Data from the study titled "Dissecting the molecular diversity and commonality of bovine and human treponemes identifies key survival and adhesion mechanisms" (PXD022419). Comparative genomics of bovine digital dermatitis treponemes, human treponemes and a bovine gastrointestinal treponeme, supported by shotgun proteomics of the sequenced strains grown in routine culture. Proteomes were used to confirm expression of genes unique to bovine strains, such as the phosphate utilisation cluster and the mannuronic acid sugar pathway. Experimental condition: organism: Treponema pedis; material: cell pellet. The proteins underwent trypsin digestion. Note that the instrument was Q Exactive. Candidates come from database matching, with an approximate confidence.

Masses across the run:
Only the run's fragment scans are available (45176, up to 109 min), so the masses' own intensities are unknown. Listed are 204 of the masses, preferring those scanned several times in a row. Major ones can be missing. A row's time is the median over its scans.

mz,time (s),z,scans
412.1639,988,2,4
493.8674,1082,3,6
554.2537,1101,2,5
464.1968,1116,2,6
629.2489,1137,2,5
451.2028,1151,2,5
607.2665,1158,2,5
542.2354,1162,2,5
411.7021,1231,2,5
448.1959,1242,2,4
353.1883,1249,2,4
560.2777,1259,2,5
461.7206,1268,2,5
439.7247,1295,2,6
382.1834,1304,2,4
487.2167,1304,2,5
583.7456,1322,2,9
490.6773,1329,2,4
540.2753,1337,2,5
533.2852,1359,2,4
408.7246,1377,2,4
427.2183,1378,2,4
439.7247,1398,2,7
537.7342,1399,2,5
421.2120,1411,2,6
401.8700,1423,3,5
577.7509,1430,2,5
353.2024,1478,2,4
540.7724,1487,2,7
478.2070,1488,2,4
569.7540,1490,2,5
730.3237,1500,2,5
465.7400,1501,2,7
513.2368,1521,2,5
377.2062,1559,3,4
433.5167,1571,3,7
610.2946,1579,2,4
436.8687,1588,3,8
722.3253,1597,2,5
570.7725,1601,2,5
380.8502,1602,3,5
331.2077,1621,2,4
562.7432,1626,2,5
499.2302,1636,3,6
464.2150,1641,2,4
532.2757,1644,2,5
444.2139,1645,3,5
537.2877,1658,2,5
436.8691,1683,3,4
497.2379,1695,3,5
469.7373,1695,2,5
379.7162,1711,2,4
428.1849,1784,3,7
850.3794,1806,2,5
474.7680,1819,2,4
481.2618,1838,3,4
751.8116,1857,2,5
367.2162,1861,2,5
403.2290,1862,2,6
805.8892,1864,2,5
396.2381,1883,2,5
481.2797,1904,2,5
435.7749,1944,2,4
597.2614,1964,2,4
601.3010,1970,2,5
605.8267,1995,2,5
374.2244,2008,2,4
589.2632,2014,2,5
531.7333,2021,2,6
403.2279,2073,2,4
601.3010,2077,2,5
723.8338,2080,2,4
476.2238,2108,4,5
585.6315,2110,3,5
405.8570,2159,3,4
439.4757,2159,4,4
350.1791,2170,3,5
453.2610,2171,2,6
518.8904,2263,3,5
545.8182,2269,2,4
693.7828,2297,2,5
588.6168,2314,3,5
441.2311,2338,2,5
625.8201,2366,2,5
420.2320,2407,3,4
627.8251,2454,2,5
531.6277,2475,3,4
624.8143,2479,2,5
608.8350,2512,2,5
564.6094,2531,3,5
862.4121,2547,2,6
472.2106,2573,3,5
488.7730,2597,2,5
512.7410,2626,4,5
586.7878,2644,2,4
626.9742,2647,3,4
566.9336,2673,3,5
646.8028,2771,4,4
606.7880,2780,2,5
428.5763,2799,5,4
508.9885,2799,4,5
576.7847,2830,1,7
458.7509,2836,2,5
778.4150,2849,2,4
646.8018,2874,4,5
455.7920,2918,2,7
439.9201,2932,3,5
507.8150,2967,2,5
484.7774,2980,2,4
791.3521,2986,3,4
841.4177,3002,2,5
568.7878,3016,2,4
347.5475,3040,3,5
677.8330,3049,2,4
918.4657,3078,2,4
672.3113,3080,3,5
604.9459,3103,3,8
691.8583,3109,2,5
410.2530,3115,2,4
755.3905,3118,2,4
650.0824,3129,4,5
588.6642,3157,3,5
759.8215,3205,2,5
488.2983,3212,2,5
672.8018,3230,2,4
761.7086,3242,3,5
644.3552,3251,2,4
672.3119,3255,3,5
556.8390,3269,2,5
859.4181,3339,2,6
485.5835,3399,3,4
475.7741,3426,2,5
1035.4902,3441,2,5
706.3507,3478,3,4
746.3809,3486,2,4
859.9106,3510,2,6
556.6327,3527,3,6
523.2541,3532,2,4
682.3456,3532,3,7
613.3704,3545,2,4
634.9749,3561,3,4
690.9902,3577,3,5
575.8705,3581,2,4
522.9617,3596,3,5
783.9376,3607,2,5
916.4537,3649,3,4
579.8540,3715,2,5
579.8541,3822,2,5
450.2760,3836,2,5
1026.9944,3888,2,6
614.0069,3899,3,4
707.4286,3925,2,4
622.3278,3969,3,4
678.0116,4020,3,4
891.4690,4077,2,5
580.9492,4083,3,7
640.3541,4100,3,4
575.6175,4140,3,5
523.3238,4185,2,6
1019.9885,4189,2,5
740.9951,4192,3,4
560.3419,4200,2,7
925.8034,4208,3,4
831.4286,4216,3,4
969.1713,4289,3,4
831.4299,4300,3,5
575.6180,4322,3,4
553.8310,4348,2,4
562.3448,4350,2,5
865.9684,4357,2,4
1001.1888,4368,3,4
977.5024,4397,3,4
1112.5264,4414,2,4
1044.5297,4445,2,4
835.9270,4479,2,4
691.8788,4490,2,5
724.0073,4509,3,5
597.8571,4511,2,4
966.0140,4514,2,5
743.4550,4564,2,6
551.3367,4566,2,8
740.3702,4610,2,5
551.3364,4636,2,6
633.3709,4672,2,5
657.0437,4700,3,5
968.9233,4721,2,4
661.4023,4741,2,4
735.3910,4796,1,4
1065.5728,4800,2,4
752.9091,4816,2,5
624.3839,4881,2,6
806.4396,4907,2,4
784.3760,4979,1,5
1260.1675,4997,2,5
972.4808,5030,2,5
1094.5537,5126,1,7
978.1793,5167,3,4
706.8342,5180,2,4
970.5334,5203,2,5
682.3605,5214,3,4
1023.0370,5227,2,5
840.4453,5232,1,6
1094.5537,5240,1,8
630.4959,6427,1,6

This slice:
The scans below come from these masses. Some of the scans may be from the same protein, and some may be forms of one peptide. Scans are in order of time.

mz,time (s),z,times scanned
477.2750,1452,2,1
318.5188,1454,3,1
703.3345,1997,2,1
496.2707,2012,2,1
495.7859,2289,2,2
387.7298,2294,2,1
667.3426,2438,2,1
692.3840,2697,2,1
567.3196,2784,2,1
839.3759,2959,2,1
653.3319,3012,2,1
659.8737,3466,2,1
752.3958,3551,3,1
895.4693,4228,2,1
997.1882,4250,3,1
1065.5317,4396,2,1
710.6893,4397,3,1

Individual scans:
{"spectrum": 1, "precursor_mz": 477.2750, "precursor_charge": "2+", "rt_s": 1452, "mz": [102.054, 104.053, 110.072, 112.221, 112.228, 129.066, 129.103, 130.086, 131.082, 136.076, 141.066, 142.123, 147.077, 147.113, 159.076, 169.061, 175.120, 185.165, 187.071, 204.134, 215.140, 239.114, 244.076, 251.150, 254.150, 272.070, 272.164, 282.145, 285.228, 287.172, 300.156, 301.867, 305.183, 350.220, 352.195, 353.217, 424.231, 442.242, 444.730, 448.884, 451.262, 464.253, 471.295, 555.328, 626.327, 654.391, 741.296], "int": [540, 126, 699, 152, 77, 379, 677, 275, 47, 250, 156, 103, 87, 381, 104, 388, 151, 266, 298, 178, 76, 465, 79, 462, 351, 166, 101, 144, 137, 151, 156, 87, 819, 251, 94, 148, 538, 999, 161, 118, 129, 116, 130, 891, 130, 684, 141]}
Likeliest peptide: EGIVIHTGK
Est. probability: 99%
Could also be: none
Annotation: 102.054 (a1); 110.072 (H immonium); 129.103 (y1-H2O); 130.086 (y1-NH3); 147.113 (y1); 159.076 (a2); 169.061 (b2-H2O); 187.071 (b2); 204.134 (y2); 239.114 (int. HT); 251.150 (int. IH); 272.164 (a3); 282.145 (b3-H2O); 287.172 (y3-H2O); 300.156 (b3); 305.183 (y3); 350.220 (int. VIH); 352.195 (int. IHT); 424.231 (y4-H2O); 442.242 (y4); 555.328 (y5); 654.391 (y6)

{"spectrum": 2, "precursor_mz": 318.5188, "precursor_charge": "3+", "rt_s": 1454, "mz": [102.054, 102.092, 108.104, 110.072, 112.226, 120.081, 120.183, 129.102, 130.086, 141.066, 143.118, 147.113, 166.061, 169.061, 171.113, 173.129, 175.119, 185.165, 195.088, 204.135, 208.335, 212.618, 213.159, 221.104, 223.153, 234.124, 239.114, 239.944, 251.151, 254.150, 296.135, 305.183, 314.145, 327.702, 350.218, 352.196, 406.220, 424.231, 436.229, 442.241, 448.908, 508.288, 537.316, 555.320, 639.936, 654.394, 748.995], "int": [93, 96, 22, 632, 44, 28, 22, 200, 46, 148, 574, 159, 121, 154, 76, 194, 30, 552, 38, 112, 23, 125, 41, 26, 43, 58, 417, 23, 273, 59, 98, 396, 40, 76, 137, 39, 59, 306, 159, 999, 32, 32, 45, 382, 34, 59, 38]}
Same neutral mass as scan 1, at another charge and at about the same time. Recurring here: scan 1's y1, y2, y3, y4, y5 and y6.
Likeliest peptide: EGIVIHTGK
Est. probability: 99%
Could also be: none
Annotation: 102.054 (a1); 110.072 (H immonium); 129.102 (y1-H2O); 130.086 (y1-NH3); 143.118 (int. GI-CO); 147.113 (y1); 169.061 (b2-H2O); 171.113 (int. GI); 185.165 (int. IV-CO); 204.135 (y2); 212.618 (y4-H2O²⁺); 213.159 (int. IV); 221.104 (int. HT-H2O); 223.153 (int. IH-CO); 239.114 (int. HT); 251.151 (int. IH); 296.135 (int. HTG); 305.183 (y3); 327.702 (y6²⁺); 350.218 (int. VIH); 352.196 (int. IHT); 424.231 (y4-H2O); 442.241 (y4); 537.316 (y5-H2O); 555.320 (y5); 654.394 (y6)

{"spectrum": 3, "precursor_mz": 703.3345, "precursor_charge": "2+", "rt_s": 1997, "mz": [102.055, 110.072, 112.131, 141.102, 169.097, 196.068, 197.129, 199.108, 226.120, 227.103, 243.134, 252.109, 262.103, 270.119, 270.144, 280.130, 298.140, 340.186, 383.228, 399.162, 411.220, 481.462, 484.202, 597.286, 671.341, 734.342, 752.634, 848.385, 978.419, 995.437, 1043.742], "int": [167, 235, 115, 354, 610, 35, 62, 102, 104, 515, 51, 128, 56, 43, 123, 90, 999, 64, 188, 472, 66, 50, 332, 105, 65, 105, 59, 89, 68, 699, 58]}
Likeliest peptide: APEIPQEEIHNE
Est. probability: 90%
Could also be: none
Annotation: 102.055 (E immonium); 110.072 (H immonium); 141.102 (a2); 169.097 (b2); 199.108 (int. PE-CO); 226.120 (int. PQ); 227.103 (int. PE); 243.134 (int. EI); 252.109 (int. HN); 262.103 (y2); 270.144 (a3); 280.130 (b3-H2O); 298.140 (b3); 340.186 (int. PEI); 383.228 (a4); 399.162 (y3); 411.220 (b4); 484.202 (int. PQEE); 597.286 (int. PQEEI); 734.342 (int. PQEEIH); 978.419 (y8-NH3); 995.437 (y8)

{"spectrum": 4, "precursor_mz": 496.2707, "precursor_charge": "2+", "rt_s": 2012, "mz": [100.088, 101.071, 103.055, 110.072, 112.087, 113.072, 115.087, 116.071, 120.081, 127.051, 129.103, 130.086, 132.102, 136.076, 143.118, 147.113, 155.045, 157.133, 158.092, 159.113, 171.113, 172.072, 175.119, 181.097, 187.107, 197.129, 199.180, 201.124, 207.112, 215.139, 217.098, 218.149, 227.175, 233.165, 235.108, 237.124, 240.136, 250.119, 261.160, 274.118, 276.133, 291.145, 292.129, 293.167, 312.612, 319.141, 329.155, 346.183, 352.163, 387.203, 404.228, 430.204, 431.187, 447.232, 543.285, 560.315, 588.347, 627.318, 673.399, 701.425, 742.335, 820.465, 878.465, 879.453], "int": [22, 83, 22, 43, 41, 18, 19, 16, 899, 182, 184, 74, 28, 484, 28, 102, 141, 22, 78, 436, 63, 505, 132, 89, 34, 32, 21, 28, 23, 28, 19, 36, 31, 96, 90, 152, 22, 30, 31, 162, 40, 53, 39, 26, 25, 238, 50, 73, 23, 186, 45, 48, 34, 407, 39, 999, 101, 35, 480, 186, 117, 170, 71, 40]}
Likeliest peptide: GNFIITNGR
Est. probability: 99%
Could also be: none
Annotation: 112.087 (R-NH3 immonium); 120.081 (F immonium); 155.045 (b2-NH3); 158.092 (y1-NH3); 172.072 (b2); 175.119 (y1); 197.129 (int. IT-H2O); 199.180 (int. II-CO); 215.139 (int. IT); 227.175 (int. II); 233.165 (int. FI-CO); 261.160 (int. FI); 291.145 (a3); 319.141 (b3); 329.155 (y3-NH3); 346.183 (y3); 430.204 (y4-NH3); 447.232 (y4); 543.285 (y5-NH3); 560.315 (y5); 673.399 (y6); 820.465 (y7)

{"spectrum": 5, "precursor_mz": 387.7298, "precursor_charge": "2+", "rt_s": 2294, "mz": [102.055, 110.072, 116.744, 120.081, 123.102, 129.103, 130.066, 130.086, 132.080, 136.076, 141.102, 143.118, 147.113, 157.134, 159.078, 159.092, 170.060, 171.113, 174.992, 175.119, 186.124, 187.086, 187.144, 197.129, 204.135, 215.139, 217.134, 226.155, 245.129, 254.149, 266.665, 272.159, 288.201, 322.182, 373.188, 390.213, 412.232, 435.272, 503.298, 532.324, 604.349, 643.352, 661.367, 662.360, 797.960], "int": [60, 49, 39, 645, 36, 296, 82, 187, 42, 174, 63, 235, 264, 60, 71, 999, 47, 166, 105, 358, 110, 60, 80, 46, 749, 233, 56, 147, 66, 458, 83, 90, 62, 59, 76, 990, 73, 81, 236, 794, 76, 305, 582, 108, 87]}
Likeliest peptide: LGTLWGK
Est. probability: 99%
Could also be: none
Annotation: 129.103 (y1-H2O); 130.086 (y1-NH3); 143.118 (a2); 147.113 (y1); 159.078 (int. GT); 159.092 (W immonium); 171.113 (b2); 186.124 (y2-H2O); 187.144 (int. TL-CO); 197.129 (int. TL-H2O); 204.135 (y2); 215.139 (int. TL); 254.149 (b3-H2O); 272.159 (b3); 322.182 (y6-H2O²⁺); 373.188 (y3-NH3); 390.213 (y3); 503.298 (y4); 604.349 (y5); 643.352 (y6-H2O); 661.367 (y6)

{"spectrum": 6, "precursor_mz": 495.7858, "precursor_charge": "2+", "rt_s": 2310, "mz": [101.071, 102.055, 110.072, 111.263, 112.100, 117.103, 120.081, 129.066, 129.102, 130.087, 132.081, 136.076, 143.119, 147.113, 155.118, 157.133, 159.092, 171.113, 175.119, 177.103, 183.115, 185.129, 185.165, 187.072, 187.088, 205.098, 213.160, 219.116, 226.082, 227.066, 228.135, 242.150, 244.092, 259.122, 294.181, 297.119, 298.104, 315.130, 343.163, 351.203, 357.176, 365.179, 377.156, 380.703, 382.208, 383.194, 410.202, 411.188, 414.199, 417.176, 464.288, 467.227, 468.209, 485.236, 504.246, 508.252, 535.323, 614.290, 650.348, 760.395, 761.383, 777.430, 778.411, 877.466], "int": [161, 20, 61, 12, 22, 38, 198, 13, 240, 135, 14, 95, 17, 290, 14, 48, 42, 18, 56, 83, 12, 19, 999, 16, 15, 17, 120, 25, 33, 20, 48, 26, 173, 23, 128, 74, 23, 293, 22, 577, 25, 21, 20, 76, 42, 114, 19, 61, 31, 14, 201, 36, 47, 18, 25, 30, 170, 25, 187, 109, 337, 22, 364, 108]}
Likeliest peptide: LVQDAIGFK
Est. probability: 99%
Could also be: none
Annotation: 101.071 (Q immonium); 120.081 (F immonium); 129.102 (y1-H2O); 130.087 (y1-NH3); 143.119 (int. IG-CO); 147.113 (y1); 157.133 (int. AI-CO); 171.113 (int. IG); 177.103 (int. GF-CO); 185.129 (int. AI); 185.165 (a2); 187.072 (int. DA); 205.098 (int. GF); 213.160 (b2); 228.135 (int. VQ); 242.150 (int. AIG); 244.092 (int. QD); 294.181 (y2); 315.130 (int. QDA); 343.163 (int. VQD); 351.203 (y3); 357.176 (int. DAIG); 380.703 (y7-H2O²⁺); 414.199 (int. VQDA); 464.288 (y4); 535.323 (y5); 650.348 (y6); 760.395 (y7-H2O); 761.383 (y7-NH3); 778.411 (y7); 877.466 (y8)

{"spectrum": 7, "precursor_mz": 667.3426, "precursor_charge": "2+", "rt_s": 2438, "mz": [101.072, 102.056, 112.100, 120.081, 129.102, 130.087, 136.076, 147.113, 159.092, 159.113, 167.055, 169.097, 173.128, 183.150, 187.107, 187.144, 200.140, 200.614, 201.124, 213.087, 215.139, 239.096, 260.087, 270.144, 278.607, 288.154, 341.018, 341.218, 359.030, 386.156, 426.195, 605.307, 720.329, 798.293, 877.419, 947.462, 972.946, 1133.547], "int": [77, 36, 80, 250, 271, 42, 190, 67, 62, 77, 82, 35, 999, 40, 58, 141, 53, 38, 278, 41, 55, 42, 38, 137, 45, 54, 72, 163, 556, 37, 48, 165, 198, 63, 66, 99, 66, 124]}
Likeliest peptide: TVSVNIDGSWQK
Est. probability: 99%
Could also be: none
Annotation: 101.072 (Q immonium); 129.102 (y1-H2O); 130.087 (y1-NH3); 147.113 (y1); 159.092 (W immonium); 159.113 (int. VS-CO); 169.097 (int. VS-H2O); 173.128 (a2); 187.107 (int. VS); 201.124 (b2); 260.087 (int. DGS); 270.144 (b3-H2O); 288.154 (b3); 605.307 (y5); 720.329 (y6); 947.462 (y8); 1133.547 (y10)

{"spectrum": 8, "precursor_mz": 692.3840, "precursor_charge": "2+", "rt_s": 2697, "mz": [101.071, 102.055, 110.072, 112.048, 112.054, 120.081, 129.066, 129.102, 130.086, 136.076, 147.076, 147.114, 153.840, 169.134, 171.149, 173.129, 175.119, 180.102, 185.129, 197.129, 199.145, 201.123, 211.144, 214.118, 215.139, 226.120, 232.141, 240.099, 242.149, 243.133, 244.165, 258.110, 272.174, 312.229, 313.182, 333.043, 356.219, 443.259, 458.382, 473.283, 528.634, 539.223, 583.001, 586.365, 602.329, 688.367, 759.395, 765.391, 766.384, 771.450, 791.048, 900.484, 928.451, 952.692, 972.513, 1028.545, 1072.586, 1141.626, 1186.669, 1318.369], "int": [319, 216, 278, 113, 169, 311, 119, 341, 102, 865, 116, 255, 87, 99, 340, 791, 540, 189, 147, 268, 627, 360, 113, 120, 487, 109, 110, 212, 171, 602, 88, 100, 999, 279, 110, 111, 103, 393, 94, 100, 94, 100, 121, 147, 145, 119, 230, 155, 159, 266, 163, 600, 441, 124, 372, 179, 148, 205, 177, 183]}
Likeliest peptide: LELQENAINIAR
Est. probability: 99%
Could also be: none
Annotation: 101.071 (Q immonium); 102.055 (E immonium); 175.119 (y1); 215.139 (a2); 243.133 (b2); 356.219 (b3); 473.283 (y4); 586.365 (y5); 771.450 (y7); 900.484 (y8); 1028.545 (y9); 1141.626 (y10)

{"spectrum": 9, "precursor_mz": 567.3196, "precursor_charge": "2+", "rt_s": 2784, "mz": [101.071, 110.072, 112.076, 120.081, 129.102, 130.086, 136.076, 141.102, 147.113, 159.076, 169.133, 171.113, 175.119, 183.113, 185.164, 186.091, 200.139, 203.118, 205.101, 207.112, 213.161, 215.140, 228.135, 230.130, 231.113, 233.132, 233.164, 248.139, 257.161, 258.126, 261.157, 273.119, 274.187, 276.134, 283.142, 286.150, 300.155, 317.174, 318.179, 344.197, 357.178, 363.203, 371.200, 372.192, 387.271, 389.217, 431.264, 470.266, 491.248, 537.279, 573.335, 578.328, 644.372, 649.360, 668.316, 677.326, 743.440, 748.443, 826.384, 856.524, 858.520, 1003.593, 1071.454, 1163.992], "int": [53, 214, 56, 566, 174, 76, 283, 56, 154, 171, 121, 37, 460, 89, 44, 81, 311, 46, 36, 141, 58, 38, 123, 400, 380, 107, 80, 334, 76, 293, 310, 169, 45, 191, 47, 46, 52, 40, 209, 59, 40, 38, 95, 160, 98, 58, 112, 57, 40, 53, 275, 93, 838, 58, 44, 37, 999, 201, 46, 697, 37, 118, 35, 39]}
Likeliest peptide: SANLGIFIGNK
Est. probability: 99%
Could also be: none
Annotation: 120.081 (F immonium); 129.102 (y1-H2O); 130.086 (y1-NH3); 147.113 (y1); 159.076 (b2); 261.157 (y2); 273.119 (b3); 318.179 (y3); 431.264 (y4); 578.328 (y5); 748.443 (y7)
Apparently also in the isolation window: QFIVAGEIVR (2+), giving 175.119 (y1); 274.187 (y2); 276.134 (b2); 387.271 (y3); 389.217 (b3); 573.335 (y5); 644.372 (y6); 743.440 (y7); 856.524 (y8); 1003.593 (y9)

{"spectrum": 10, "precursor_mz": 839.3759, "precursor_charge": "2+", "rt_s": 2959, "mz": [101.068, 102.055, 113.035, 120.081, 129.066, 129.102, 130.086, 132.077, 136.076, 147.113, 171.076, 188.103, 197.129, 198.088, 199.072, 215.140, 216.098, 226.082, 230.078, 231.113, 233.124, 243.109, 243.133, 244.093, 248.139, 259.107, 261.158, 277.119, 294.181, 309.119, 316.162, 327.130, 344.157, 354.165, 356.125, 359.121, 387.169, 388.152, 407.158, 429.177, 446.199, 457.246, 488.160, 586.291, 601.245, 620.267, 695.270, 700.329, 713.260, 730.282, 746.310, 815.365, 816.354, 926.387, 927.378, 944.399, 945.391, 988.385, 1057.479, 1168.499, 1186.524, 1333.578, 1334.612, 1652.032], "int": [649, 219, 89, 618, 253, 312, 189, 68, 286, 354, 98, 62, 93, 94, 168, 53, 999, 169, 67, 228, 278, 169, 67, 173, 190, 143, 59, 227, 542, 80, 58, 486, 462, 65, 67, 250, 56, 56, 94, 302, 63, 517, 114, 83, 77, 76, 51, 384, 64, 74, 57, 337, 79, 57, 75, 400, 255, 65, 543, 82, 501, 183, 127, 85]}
Likeliest peptide: TNQFELEDDEYFK
Est. probability: 90%
Could also be: none
Annotation: 102.055 (E immonium); 120.081 (F immonium); 129.102 (y1-H2O); 130.086 (y1-NH3); 136.076 (Y immonium); 147.113 (y1); 188.103 (a2); 198.088 (b2-H2O); 199.072 (b2-NH3); 215.140 (int. EL-CO); 216.098 (b2); 243.109 (int. NQ); 243.133 (int. EL); 259.107 (int. FE-H2O); 277.119 (int. FE); 294.181 (y2); 316.162 (a3); 327.130 (b3-NH3); 344.157 (b3); 457.246 (y3); 586.291 (y4); 620.267 (b5); 816.354 (y6); 927.378 (y7-H2O); 945.391 (y7)

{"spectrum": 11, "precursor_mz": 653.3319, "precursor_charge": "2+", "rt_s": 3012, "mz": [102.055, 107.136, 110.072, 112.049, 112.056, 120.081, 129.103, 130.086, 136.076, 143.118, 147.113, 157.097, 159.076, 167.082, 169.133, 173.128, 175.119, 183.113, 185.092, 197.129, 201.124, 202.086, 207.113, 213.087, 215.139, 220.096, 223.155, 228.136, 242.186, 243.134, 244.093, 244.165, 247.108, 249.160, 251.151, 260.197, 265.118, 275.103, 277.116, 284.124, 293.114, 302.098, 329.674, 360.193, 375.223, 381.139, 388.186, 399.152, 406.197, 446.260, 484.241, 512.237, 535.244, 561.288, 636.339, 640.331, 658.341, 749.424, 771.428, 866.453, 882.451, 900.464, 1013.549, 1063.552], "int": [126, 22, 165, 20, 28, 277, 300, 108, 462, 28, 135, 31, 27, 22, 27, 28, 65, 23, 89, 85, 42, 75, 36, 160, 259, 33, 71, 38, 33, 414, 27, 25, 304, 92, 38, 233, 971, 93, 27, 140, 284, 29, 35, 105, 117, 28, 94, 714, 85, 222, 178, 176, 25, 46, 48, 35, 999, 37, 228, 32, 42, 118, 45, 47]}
Likeliest peptide: EYIEIPDADLK
Est. probability: 99%
Could also be: none
Annotation: 102.055 (a1); 129.103 (y1-H2O); 130.086 (y1-NH3); 136.076 (Y immonium); 147.113 (y1); 185.092 (int. PD-CO); 213.087 (int. PD); 215.139 (int. IE-CO); 242.186 (y2-H2O); 243.134 (int. IE); 260.197 (y2); 265.118 (a2); 275.103 (b2-H2O); 284.124 (int. PDA); 293.114 (b2); 302.098 (int. DAD); 329.674 (y6²⁺); 375.223 (y3); 388.186 (b3-H2O); 399.152 (int. PDAD); 406.197 (b3); 446.260 (y4); 512.237 (int. PDADL); 535.244 (b4); 561.288 (y5); 640.331 (y6-H2O); 658.341 (y6); 771.428 (y7); 882.451 (y8-H2O); 900.464 (y8); 1013.549 (y9)

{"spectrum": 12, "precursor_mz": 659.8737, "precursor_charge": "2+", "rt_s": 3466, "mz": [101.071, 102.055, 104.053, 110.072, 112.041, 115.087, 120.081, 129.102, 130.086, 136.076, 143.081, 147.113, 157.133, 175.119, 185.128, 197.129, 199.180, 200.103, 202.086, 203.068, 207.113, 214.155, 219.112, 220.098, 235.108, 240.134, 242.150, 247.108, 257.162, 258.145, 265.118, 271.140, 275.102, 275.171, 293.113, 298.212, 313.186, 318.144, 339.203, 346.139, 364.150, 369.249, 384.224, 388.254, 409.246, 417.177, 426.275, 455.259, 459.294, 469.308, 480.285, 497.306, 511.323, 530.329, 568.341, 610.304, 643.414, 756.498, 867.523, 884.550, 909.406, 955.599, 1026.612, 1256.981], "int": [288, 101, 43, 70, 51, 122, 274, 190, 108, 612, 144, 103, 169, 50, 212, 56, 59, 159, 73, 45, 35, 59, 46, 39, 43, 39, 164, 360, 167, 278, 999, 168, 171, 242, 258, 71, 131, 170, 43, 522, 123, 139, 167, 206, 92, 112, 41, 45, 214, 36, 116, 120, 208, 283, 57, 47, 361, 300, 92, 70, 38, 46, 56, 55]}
Likeliest peptide: EYAAQILAALQK
Est. probability: 99%
Could also be: none
Annotation: 101.071 (Q immonium); 102.055 (a1); 115.087 (int. AA-CO); 129.102 (y1-H2O); 130.086 (y1-NH3); 136.076 (Y immonium); 143.081 (int. AA); 147.113 (y1); 157.133 (int. LA-CO); 185.128 (int. LA); 200.103 (int. AQ); 207.113 (int. YA-CO); 214.155 (int. QI-CO); 235.108 (int. YA); 242.150 (int. QI); 257.162 (y2-H2O); 258.145 (y2-NH3); 265.118 (a2); 271.140 (int. AAQ); 275.102 (b2-H2O); 275.171 (y2); 293.113 (b2); 298.212 (int. ILA); 313.186 (int. AQI); 346.139 (b3-H2O); 364.150 (b3); 369.249 (int. ILAA); 384.224 (int. AAQI); 388.254 (y3); 417.177 (b4-H2O); 459.294 (y4); 530.329 (y5); 643.414 (y6); 756.498 (y7); 867.523 (y8-NH3); 884.550 (y8); 955.599 (y9)

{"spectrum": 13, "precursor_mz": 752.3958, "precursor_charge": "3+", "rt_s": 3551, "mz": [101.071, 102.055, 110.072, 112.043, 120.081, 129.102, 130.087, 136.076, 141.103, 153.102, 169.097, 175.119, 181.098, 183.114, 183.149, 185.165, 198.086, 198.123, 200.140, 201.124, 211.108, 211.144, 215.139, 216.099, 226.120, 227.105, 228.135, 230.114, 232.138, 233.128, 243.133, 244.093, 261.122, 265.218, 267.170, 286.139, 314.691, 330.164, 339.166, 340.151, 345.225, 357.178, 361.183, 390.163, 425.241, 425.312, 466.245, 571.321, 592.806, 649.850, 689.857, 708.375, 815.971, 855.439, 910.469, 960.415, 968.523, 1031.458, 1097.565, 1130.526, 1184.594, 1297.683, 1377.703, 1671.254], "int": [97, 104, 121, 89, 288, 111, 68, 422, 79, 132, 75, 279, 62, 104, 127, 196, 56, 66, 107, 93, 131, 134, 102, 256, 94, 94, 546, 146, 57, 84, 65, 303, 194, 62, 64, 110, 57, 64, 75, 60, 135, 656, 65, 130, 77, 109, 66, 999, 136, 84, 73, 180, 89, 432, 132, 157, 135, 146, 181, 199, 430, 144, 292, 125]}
Likeliest peptide: LNELVSSSQISEIFHPEIGR
Est. probability: 99%
Could also be: none
Annotation: 101.071 (Q immonium); 102.055 (E immonium); 110.072 (H immonium); 120.081 (F immonium); 175.119 (y1); 183.114 (int. IS-H2O); 198.086 (int. SQ-H2O); 200.140 (a2); 201.124 (int. IS); 211.108 (b2-NH3); 215.139 (int. EL-CO); 216.099 (int. SQ); 228.135 (b2); 232.138 (y2); 243.133 (int. EL); 244.093 (int. NE); 330.164 (int. ISE); 339.166 (b3-H2O); 340.151 (b3-NH3); 345.225 (y3); 357.178 (b3); 390.163 (int. SSSQ); 571.321 (y5); 592.806 (y10²⁺); 708.375 (y6); 855.439 (y7); 968.523 (y8); 1097.565 (y9); 1184.594 (y10); 1297.683 (y11)

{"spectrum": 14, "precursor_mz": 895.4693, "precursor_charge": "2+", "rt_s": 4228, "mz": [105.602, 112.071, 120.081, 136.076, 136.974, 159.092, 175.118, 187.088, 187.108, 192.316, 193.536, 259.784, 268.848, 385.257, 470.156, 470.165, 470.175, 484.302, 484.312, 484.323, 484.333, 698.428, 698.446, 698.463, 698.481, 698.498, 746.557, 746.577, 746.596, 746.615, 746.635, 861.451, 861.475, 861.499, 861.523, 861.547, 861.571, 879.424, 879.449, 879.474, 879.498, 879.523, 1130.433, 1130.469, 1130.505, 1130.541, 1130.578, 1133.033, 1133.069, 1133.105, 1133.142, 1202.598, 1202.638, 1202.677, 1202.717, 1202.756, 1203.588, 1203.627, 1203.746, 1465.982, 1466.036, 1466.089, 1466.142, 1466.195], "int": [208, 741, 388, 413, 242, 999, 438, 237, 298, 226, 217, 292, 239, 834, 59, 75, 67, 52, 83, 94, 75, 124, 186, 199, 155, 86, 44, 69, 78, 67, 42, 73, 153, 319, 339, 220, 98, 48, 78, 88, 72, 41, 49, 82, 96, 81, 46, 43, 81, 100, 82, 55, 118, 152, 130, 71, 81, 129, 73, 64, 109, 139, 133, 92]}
Likeliest peptide: no reliable match

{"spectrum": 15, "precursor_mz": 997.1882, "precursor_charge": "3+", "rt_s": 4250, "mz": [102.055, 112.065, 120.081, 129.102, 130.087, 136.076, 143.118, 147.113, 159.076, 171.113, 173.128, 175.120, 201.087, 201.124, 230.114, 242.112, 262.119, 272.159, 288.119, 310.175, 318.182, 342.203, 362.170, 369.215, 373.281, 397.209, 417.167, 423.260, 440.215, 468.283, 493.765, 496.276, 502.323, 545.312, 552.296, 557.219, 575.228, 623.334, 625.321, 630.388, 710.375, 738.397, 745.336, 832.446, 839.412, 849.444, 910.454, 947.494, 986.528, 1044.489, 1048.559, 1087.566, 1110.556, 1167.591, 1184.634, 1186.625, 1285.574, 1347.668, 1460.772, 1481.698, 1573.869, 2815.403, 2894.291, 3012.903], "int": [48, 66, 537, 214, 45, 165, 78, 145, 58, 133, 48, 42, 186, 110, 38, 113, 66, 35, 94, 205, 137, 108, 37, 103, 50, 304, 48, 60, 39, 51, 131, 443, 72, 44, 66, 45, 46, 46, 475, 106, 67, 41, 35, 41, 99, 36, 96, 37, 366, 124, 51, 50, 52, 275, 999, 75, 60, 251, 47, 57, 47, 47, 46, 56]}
Likeliest peptide: AVFASEQDPVTASIIIYPTPGSDILTQR
Est. probability: 90%
Could also be: none
Annotation: 102.055 (E immonium); 120.081 (F immonium); 136.076 (Y immonium); 143.118 (a2); 159.076 (int. AS); 171.113 (b2); 173.128 (int. VT-CO); 175.120 (y1); 201.124 (int. VT); 230.114 (int. TQ); 242.112 (int. PGS); 272.159 (int. VTA); 288.119 (int. ASE); 318.182 (b3); 342.203 (int. DIL); 362.170 (int. YPT); 369.215 (int. PVTA); 440.215 (int. QDPV); 493.765 (y9²⁺); 630.388 (y5); 832.446 (y7); 986.528 (y9); 1044.489 (b10); 1087.566 (y10); 1167.591 (y11-NH3); 1184.634 (y11); 1347.668 (y12); 1460.772 (y13); 1573.869 (y14); 2815.403 (b27)
Apparently also in the isolation window: TKEFTQILSIAEFNAEGLSAESAEIYK (3+), giving 147.113 (y1); 310.175 (y2); 423.260 (y3); 623.334 (y5); 710.375 (y6); 839.412 (y7); 910.454 (y8); 1048.559 (b9)

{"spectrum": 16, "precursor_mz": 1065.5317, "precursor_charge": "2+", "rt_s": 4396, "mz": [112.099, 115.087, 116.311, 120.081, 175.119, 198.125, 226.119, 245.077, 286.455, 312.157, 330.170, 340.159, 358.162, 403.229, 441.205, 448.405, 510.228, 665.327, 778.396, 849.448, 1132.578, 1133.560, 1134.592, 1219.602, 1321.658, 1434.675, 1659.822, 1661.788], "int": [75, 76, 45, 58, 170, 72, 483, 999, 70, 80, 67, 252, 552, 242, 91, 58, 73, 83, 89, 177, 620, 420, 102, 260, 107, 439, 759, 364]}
Likeliest peptide: EDLIPQNTSPWAIFDVER
Est. probability: 99%
Could also be: none
Annotation: 120.081 (F immonium); 175.119 (y1); 198.125 (int. PQ-CO); 226.119 (int. PQ); 245.077 (b2); 330.170 (a3); 340.159 (int. PQN); 358.162 (b3); 403.229 (y3); 665.327 (y5); 778.396 (y6); 849.448 (y7); 1132.578 (y9); 1219.602 (y10); 1434.675 (y12); 1659.822 (y14)

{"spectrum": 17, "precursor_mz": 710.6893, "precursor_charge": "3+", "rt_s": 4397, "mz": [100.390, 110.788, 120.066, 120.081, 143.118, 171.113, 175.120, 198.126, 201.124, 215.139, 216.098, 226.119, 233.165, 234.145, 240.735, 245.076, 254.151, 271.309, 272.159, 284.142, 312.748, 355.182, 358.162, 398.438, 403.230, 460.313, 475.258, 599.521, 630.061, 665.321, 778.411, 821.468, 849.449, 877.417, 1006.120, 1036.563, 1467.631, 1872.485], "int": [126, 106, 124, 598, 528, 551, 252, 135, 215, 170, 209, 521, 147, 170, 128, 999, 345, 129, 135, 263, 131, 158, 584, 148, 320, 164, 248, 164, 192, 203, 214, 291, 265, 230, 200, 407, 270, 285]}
The same neutral mass as scan 16, at another charge and at about the same time. Shared peaks include scan 16's b2, b3, y1, y3, y5, y6 and y7.
Likeliest peptide: EDLIPQNTSPWAIFDVER
Est. probability: 90%
Could also be: none
Annotation: 120.081 (F immonium); 175.120 (y1); 245.076 (b2); 358.162 (b3); 403.230 (y3); 475.258 (int. IFDV); 665.321 (y5); 778.411 (y6); 849.449 (y7)

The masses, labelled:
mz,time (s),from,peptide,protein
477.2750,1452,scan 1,EGIVIHTGK,infB
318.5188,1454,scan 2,EGIVIHTGK,infB
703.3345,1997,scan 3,APEIPQEEIHNE,infB
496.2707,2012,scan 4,GNFIITNGR,fliF
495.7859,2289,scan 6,LVQDAIGFK,fliF
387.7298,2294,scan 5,LGTLWGK,fliF
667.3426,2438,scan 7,TVSVNIDGSWQK,fliF
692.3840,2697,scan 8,LELQENAINIAR,fliF
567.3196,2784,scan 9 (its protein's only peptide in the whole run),SANLGIFIGNK,Acetyltransferase (S6A4T0) (rests on one peptide)
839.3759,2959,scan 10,TNQFELEDDEYFK,fliF
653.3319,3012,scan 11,EYIEIPDADLK,fliF
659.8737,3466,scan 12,EYAAQILAALQK,fliF
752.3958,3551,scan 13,LNELVSSSQISEIFHPEIGR,fliF
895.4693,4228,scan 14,unlabelled,-
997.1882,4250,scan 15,AVFASEQDPVTASIIIYPTPGSDILTQR,fliF
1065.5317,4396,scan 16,EDLIPQNTSPWAIFDVER,fliF
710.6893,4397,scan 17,EDLIPQNTSPWAIFDVER,fliF

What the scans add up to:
- Scans 1, 2 and 3: 2 peptides of Translation initiation factor IF-2 (infB, S6A4Y9, Treponema pedis). These scans cover residues 819-827 and 883-894 of its 894 residues.
- Scans 4, 5, 6, 7, 8, 10, 11, 12, 13, 15, 16 and 17: 11 peptides of Flagellar MS-ring protein (fliF, S6A4N4, Treponema pedis). These scans cover residues 12-18, 104-121, 164-191, 251-262, 362-381, 383-394, 400-408, 412-422, 427-435, 452-464 and 539-550 of its 567 residues.